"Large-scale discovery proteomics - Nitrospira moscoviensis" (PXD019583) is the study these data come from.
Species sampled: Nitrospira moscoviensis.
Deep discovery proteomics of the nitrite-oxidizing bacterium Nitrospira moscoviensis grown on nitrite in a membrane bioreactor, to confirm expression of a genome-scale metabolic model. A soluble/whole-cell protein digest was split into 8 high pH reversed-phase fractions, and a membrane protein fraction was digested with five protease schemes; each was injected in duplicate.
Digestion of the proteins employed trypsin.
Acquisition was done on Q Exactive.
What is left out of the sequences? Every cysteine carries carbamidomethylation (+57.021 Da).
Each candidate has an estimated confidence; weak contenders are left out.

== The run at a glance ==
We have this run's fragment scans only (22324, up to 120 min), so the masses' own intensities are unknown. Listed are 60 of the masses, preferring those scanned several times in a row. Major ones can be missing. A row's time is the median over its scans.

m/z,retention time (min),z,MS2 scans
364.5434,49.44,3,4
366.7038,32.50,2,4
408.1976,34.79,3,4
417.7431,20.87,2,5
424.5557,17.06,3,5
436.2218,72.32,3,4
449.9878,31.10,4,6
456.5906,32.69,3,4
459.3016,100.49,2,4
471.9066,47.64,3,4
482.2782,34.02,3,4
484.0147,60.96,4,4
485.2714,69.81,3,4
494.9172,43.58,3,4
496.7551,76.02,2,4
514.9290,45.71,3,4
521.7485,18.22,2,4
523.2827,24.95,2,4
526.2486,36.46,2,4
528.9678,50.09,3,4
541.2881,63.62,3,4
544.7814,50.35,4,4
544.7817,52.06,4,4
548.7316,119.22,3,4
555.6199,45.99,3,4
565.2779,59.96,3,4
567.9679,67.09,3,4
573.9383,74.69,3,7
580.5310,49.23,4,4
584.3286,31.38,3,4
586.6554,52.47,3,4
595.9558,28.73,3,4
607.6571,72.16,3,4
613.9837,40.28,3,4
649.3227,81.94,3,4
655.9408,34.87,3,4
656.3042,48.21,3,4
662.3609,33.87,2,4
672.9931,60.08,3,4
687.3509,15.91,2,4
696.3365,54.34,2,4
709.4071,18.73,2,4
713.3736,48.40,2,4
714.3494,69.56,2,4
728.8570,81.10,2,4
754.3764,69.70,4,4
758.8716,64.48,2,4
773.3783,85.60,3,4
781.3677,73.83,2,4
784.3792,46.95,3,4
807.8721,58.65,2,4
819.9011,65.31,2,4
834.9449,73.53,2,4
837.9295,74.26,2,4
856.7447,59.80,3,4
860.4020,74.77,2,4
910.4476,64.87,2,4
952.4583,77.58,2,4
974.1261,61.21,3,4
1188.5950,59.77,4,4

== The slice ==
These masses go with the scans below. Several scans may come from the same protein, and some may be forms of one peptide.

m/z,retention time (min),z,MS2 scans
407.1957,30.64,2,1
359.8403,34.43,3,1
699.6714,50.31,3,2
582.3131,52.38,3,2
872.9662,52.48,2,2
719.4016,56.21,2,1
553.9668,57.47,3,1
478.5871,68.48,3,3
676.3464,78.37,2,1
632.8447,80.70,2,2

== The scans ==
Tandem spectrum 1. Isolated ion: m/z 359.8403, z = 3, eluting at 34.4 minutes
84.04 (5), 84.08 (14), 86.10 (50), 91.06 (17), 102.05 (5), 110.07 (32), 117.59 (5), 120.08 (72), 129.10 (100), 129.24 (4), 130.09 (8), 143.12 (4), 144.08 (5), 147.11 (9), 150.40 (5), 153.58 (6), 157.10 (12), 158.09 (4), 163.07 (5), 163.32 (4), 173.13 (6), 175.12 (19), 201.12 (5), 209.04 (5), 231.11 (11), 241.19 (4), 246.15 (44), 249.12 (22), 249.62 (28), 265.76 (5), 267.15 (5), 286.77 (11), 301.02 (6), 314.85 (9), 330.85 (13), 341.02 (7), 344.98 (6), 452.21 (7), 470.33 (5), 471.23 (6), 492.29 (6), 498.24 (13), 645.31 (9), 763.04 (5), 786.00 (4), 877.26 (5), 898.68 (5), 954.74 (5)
Matched peaks: y1 +R 175.12; y2 +A 246.15; y4 +HD 498.24; y4^2+ 249.62; y5 +F 645.31; b2 +GV 157.10; y1-NH3 158.09; a2 129.10; imm E-H2O 84.04; imm E 102.05; imm H 110.07; imm F 120.08
Match: GVEFFHDAR, secure
From: Hydrogenase transcriptional regulatory protein (hoxA, A0A088N9I8)

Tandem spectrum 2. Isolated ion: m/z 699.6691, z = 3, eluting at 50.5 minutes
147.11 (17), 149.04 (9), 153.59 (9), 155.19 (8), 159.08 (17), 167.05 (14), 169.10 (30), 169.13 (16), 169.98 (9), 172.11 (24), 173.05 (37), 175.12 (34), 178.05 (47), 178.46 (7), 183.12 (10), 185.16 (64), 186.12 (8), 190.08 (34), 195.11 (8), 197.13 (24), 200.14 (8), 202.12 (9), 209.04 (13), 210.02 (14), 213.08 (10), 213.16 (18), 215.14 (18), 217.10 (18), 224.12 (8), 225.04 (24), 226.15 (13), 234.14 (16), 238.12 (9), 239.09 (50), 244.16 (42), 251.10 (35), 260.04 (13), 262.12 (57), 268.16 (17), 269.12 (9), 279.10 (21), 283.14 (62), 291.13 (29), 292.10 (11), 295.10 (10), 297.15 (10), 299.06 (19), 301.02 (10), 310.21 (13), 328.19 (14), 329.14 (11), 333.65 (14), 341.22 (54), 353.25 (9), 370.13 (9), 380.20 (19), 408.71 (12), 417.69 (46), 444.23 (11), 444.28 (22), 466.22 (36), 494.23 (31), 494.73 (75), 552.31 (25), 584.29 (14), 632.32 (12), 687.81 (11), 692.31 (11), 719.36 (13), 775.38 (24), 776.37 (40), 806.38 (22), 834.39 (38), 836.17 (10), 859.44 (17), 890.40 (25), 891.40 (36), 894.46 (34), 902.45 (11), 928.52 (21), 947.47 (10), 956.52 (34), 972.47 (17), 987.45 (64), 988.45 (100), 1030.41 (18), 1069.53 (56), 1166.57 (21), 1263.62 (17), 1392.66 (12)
Matched peaks: y1 +R 175.12; y4 +TLY 552.31; y8 972.47; y9 +P 1069.53; y10 +P 1166.57; y11 +P 1263.62; y11^2+ 632.32; y16^2+ 894.46; b2 +DG 173.05; b6^2+ 333.65; b8 +PA 834.39; b8^2+ 417.69; b9^2+ +P 466.22; b3-H2O 292.10
Match: DGHAERPAPPPASFDTLYR, probable
From: Putative RNA polymerase sigma-E factor (Sigma-24) (NITMOv2_4588, A0A0K2GJ48)

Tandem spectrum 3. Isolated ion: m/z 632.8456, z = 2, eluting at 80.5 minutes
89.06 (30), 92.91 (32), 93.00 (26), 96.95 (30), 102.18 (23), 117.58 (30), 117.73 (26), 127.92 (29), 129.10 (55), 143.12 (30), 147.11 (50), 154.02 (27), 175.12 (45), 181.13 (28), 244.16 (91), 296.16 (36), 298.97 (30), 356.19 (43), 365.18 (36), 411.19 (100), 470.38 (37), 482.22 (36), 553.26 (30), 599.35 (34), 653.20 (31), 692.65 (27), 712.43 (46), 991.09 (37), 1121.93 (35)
Matched peaks: y1 +K 147.11; y2 +P 244.16; y5 +NQL 599.35; y6 +I 712.43; b3 +[Gln->pyro-Glu]-QAL 296.16; b4 +D 411.19; b5 +A 482.22; b6 +A 553.26; y1-H2O 129.10; internal INQ 356.19
Match: [Gln->pyro-Glu]-QALDAAINQLPK, secure
From: Putative RNA polymerase sigma-E factor (Sigma-24) (NITMOv2_4588, A0A0K2GJ48)

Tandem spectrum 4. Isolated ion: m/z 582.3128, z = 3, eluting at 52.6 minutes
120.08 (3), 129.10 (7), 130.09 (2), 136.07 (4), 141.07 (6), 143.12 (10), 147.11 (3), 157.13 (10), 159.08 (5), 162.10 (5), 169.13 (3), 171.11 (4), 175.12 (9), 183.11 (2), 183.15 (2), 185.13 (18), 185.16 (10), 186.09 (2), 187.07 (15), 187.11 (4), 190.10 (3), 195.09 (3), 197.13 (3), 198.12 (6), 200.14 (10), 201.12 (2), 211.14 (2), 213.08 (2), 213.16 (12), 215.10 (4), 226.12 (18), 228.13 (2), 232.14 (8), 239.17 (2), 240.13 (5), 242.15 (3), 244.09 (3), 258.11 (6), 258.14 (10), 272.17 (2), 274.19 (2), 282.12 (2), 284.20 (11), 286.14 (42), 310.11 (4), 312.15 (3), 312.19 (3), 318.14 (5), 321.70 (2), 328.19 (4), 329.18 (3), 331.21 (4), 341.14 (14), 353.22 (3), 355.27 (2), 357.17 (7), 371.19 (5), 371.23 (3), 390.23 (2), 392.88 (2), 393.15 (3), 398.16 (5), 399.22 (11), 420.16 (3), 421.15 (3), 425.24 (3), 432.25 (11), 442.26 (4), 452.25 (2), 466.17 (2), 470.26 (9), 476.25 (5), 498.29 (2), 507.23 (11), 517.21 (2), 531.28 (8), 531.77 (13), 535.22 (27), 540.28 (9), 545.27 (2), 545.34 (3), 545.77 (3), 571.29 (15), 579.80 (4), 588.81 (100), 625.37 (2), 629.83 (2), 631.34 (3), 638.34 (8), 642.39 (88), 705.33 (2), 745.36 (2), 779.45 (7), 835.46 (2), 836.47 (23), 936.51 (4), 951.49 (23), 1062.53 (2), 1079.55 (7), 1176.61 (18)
Matched peaks: y1 +R 175.12; y2 +G 232.14; y3 +V 331.21; y4 +T 432.25; y5 +I 545.34; y6 +P 642.39; y6^2+ 321.70; y7 +H 779.45; y7^2+ 390.23; y8 +G 836.47; y9 +D 951.49; y9^2+ 476.25; y10 +Q 1079.55; y10^2+ 540.28; y11 +P 1176.61; y11^2+ 588.81; y12^2+ +V 638.34; b2 +AD 187.07; b3 +V 286.14; b4 +L 399.22; b5 +A 470.26; y6-NH3 625.37; y10-NH3 1062.53; y10-H2O^2+ 531.28; y10-NH3^2+ 531.77; y11-H2O^2+ 579.80; y12-NH3^2+ 629.83; b5-H2O 452.25; a2 159.08; a3 258.14; a4 371.23; a5 442.26; internal AV-CO 143.12; internal LA-CO 157.13; internal VP-CO 169.13; internal AV 171.11; internal TV-H2O 183.11; internal PI-CO 183.15; internal LA 185.13; internal VL-CO 185.16; internal DV-CO 187.11; internal GH 195.09; internal VP 197.13; internal PQ-CO 198.12; internal TV 201.12; internal PI 211.14; internal VL 213.16; internal DV 215.10; internal PQ 226.12; internal QD 244.09; internal VLA 284.20; internal DGH 310.11; internal PIT 312.19; internal DVL 328.19; internal PQD 341.14; internal PQDG 398.16; internal PQDGH 535.22
Match: ADVLAVPQDGHPITVGR, secure
From: Putative Hydrolase with N-terminal DNA-binding domain (NITMOv2_4601, A0A0K2GJ50)

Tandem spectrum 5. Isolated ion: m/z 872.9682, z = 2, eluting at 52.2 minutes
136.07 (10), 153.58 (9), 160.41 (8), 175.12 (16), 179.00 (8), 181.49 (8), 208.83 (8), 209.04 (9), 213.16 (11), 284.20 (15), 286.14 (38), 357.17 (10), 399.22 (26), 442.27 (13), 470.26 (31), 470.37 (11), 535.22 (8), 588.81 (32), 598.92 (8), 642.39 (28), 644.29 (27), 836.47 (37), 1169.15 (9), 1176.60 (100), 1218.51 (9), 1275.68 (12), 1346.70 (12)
The same neutral mass as scan 4, in a different charge state and at about the same time. Shared peaks include that scan's b3, b4, b5, y1, y6, y8, y11 and y11^2+.
Matched peaks: y1 +R 175.12; y6 642.39; y8 +GH 836.47; y11 +PQD 1176.60; y11^2+ 588.81; y12 +V 1275.68; y13 +A 1346.70; b3 +ADV 286.14; b4 +L 399.22; b5 +A 470.26; a5 442.27; internal VL 213.16; internal VLA 284.20; internal PQDGH 535.22
Match: ADVLAVPQDGHPITVGR, probable
From: Putative Hydrolase with N-terminal DNA-binding domain (NITMOv2_4601, A0A0K2GJ50)

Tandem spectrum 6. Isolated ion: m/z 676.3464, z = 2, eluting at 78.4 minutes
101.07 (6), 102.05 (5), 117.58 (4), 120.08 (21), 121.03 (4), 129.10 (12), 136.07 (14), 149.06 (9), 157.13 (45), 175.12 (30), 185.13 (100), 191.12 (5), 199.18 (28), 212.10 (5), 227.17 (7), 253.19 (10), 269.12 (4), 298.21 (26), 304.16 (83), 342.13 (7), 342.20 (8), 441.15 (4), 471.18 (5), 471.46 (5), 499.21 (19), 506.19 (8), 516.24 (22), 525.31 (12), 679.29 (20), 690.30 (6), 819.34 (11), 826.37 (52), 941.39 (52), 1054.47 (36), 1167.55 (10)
Matched peaks: y1 +R 175.12; y2 +E 304.16; y4 +PD 516.24; y5 +Y 679.29; y6 +F 826.37; y7 +D 941.39; y8 +I 1054.47; y9 +I 1167.55; b2 +IA 185.13; b3 +I 298.21; y4-NH3 499.21; a2 157.13; internal II-CO 199.18; internal II 227.17; internal PDE 342.13; internal IID 342.20; imm E 102.05; imm F 120.08; imm Y 136.07
Match: IAIIDFYPDER, secure
From: SAM-dependent methyltransferase (smtA, A0A0K2GG42)

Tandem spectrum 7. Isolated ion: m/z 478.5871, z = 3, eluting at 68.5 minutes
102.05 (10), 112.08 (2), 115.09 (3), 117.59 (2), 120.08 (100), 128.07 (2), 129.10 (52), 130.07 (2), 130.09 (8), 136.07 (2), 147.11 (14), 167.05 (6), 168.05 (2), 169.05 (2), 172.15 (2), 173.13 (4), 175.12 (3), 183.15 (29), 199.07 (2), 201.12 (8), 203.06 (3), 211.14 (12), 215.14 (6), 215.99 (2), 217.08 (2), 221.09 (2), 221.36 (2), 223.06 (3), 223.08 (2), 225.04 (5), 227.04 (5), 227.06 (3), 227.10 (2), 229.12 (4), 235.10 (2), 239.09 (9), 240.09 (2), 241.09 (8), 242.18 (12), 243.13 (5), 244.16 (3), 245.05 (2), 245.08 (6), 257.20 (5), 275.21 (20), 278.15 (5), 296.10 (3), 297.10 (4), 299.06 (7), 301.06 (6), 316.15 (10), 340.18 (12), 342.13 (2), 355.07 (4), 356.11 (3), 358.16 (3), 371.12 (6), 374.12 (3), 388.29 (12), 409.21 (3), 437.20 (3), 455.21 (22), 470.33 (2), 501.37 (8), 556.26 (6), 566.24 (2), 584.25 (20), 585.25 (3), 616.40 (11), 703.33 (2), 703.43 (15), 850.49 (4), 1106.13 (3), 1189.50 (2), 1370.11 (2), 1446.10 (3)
Matched peaks: y1 +K 147.11; y2 +K 275.21; y3 +L 388.29; y4 +I 501.37; y5 +D 616.40; y6 +S 703.43; y7 +F 850.49; b2 +PL 211.14; b3 +E 340.18; b4 +D 455.21; b5 +E 584.25; y1-H2O 129.10; y1-NH3 130.09; y2-H2O 257.20; b4-H2O 437.20; b5-H2O 566.24; a2 183.15; a5 556.26; internal DI-CO 201.12; internal SD 203.06; internal LE-CO 215.14; internal ED-CO 217.08; internal ED-H2O 227.06; internal DI 229.12; internal FS 235.10; internal LK 242.18; internal LE 243.13; internal ED 245.08; internal SDI 316.15; internal EDE-H2O 356.11; internal LED 358.16; internal EDE 374.12; imm E 102.05; imm F 120.08
Match: PLEDEFSDILKK, secure
From: Putative Hydrolase with N-terminal DNA-binding domain (NITMOv2_4601, A0A0K2GJ50)

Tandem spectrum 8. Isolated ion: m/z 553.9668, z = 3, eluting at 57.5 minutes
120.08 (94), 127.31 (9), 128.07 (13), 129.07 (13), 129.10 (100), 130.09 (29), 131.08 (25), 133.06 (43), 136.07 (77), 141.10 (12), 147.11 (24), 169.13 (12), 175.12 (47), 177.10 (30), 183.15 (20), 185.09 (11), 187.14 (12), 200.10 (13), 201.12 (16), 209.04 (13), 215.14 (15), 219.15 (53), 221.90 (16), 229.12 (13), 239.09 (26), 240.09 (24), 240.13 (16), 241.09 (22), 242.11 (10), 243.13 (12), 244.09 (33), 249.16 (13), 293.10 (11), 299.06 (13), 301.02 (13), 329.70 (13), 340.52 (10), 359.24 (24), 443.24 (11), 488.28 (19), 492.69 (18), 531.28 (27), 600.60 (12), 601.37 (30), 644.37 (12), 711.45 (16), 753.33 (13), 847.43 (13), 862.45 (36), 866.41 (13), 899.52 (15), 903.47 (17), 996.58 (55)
Matched peaks: y1 +R 175.12; y3 +AL 359.24; y4 +E 488.28; y5 +I 601.37; y8 +AQV 899.52; y9 +P 996.58; b2 +DQ 244.09; imm Y 136.07
Match: DQYQKPAQVIEALR with an M+1 precursor, secure
From: SAM-dependent methyltransferase (smtA, A0A0K2GG42)

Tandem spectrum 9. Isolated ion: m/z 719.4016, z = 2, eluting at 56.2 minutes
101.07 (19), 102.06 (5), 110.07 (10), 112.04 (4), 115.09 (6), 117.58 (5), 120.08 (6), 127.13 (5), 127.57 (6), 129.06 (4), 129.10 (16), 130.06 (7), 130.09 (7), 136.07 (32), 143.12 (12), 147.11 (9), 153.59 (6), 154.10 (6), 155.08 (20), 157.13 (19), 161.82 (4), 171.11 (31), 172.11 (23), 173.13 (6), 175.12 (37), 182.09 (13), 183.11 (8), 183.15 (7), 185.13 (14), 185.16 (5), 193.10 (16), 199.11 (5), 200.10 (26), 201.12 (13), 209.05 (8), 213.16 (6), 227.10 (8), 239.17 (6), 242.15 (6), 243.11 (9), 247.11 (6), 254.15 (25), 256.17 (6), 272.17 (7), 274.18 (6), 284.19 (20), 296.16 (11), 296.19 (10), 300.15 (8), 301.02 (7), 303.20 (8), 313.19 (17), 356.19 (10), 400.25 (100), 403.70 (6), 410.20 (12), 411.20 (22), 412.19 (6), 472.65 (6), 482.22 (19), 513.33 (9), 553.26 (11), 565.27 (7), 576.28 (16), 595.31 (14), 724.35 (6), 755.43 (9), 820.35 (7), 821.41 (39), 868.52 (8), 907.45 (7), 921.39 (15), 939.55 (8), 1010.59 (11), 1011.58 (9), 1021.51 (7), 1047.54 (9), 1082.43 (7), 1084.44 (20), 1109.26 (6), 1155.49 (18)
Matched peaks: y1 +K 147.11; y2 +K[Formyl] 303.20; y3 +P 400.25; y4 +L 513.33; y6 +NQ 755.43; y7 +I 868.52; y8 +A 939.55; y9 +A 1010.59; b2 +QA 200.10; b3 +L 313.19; y1-H2O 129.10; y1-NH3 130.09; b2-H2O 182.09; b3-NH3 296.16; b4-H2O 410.20; b5-NH3 482.22; b6-NH3 553.26; b9-H2O 907.45; b10-NH3 1021.51; a1 101.07; a2 172.11; internal AAI 256.17; internal ALD 300.15; internal INQ 356.19
Match: QALDAAINQLPK[Formyl]K, probable
From: Putative RNA polymerase sigma-E factor (Sigma-24) (NITMOv2_4588, A0A0K2GJ48)

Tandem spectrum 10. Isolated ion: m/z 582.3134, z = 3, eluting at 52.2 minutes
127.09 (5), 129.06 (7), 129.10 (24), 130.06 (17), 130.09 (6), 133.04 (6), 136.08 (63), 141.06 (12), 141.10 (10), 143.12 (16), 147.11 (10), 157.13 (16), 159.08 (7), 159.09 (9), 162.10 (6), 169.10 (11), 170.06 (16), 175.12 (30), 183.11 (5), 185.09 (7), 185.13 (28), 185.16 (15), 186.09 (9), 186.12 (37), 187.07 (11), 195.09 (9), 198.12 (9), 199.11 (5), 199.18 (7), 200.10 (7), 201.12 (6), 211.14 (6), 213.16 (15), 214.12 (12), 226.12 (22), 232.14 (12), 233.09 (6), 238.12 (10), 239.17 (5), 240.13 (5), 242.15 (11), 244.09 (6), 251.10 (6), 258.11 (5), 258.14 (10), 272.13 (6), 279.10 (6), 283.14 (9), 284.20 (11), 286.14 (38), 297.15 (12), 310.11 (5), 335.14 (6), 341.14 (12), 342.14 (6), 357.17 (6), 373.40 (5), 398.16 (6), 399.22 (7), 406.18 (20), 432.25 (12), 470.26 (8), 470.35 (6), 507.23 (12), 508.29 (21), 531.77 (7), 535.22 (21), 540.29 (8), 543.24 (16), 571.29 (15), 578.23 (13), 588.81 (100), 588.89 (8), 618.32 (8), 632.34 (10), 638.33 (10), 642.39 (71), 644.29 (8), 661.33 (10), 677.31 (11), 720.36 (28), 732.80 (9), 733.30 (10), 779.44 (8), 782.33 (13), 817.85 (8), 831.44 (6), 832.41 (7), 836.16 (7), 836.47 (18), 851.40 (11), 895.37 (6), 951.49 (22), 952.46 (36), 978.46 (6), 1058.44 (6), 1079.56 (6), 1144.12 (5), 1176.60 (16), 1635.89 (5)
Same precursor as scan 4 and at about the same time. The peaks in common include scan 4's y7, y8, y9, y10, y10^2+, y11, y11^2+ and y12^2+.
Matched peaks: y1 +R 175.12; y2 +G 232.14; y4 +TV 432.25; y6 +PI 642.39; y7 +H 779.44; y8 +G 836.47; y9 +D 951.49; y10 +Q 1079.56; y10^2+ 540.29; y11 +P 1176.60; y11^2+ 588.81; y12^2+ +V 638.33; b2 +AD 187.07; b3 +V 286.14; b4 +L 399.22; b5 +A 470.26; y10-NH3^2+ 531.77; a2 159.08; a3 258.14; internal VLA 284.20; internal DGH 310.11; internal PQD 341.14; internal PQDG 398.16; internal PQDGH 535.22
Match: ADVLAVPQDGHPITVGR, secure
From: Putative Hydrolase with N-terminal DNA-binding domain (NITMOv2_4601, A0A0K2GJ50)

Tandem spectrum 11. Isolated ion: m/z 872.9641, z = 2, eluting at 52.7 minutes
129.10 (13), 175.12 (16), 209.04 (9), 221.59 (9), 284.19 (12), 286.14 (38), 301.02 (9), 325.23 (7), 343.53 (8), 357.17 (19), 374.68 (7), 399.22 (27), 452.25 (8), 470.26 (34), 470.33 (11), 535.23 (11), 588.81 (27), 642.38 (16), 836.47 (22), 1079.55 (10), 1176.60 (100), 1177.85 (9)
Same neutral mass as scan 4, at another charge and at about the same time. Shared peaks include scan 4's b4, b5, y1, y6, y8, y10, y11 and y11^2+.
Matched peaks: y1 +R 175.12; y6 642.38; y8 +GH 836.47; y10 +QD 1079.55; y11 +P 1176.60; y11^2+ 588.81; b3 +ADV 286.14; b4 +L 399.22; b5 +A 470.26; b5-H2O 452.25; internal VLA 284.19; internal PQDGH 535.23
Match: ADVLAVPQDGHPITVGR, secure
From: Putative Hydrolase with N-terminal DNA-binding domain (NITMOv2_4601, A0A0K2GJ50)

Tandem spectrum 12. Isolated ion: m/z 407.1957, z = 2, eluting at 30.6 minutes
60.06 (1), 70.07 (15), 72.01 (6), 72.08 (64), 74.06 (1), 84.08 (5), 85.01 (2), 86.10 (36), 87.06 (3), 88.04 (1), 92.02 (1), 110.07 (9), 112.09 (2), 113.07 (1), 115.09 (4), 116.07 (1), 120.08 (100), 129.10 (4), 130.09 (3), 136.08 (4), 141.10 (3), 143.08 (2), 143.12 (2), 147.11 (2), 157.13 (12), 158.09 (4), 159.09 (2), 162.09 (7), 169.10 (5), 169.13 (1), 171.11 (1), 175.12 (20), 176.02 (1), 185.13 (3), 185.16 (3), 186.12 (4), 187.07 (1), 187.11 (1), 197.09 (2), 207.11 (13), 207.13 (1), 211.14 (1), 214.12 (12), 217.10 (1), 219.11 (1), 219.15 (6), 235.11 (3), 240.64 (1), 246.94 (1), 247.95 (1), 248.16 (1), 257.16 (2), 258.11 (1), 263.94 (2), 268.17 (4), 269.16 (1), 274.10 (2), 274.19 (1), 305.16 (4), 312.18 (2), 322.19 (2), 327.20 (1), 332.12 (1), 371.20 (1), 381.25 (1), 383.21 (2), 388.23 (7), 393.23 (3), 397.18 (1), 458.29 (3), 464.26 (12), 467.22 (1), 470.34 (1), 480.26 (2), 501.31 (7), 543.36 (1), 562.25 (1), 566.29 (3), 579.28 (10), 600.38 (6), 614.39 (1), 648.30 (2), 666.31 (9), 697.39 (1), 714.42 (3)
Matched peaks: y1 +R 175.12; y2 +F 322.19; y3 +A 393.23; y4 +A 464.26; y5 +D 579.28; y6 +S 666.31; b2 +FS 235.11; y1-NH3 158.09; y2-NH3 305.16; y6-H2O 648.30; b2-H2O 217.10; b3-H2O 332.12; a2 207.11; internal DAA 258.11; internal SDA 274.10; imm D 88.04; imm R-NH3 112.09; imm F 120.08
Match: FSDAAFR, secure
From: Hydrogenase transcriptional regulatory protein (hoxA, A0A088N9I8)
Probably co-isolated: VNVLNVR [z=2] - b2 214.12; y2 274.19; y3 388.23; y4 501.31; y5 600.38; y6 714.42

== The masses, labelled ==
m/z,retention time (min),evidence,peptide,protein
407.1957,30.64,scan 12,FSDAAFR,hoxA
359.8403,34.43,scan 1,GVEFFHDAR,hoxA
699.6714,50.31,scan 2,DGHAERPAPPPASFDTLYR,Putative RNA polymerase sigma-E factor (Sigma-24) (A0A0K2GJ48)
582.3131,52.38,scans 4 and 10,ADVLAVPQDGHPITVGR,Putative Hydrolase with N-terminal DNA-binding domain (A0A0K2GJ50)
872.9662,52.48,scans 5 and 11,ADVLAVPQDGHPITVGR,Putative Hydrolase with N-terminal DNA-binding domain (A0A0K2GJ50)
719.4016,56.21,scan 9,QALDAAINQLPK[Formyl]K,Putative RNA polymerase sigma-E factor (Sigma-24) (A0A0K2GJ48)
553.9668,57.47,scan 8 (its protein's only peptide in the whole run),DQYQKPAQVIEALR with an M+1 precursor,smtA (rests on one peptide)
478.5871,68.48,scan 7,PLEDEFSDILKK,Putative Hydrolase with N-terminal DNA-binding domain (A0A0K2GJ50)
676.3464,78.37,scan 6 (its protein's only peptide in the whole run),IAIIDFYPDER,smtA (rests on one peptide)
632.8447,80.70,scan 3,[Gln->pyro-Glu]-QALDAAINQLPK,Putative RNA polymerase sigma-E factor (Sigma-24) (A0A0K2GJ48)

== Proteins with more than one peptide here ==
- Scans 1 and 12: 2 peptides of Hydrogenase transcriptional regulatory protein (hoxA, A0A088N9I8). These scans cover residues 64-72 and 140-146 of its 490 residues.
- Scans 2, 3 and 9: 3 peptides of Putative RNA polymerase sigma-E factor (Sigma-24) (NITMOv2_4588, A0A0K2GJ48). These scans cover residues 10-28 and 134-146 of its 207 residues.
- Scans 4, 5, 7, 10 and 11: 2 peptides of Putative Hydrolase with N-terminal DNA-binding domain (NITMOv2_4601, A0A0K2GJ50). These scans cover residues 2-13 and 173-189 of its 280 residues.
- Scans 6 and 8: 2 peptides of SAM-dependent methyltransferase (smtA, A0A0K2GG42). These scans cover residues 47-60 and 166-176 of its 223 residues.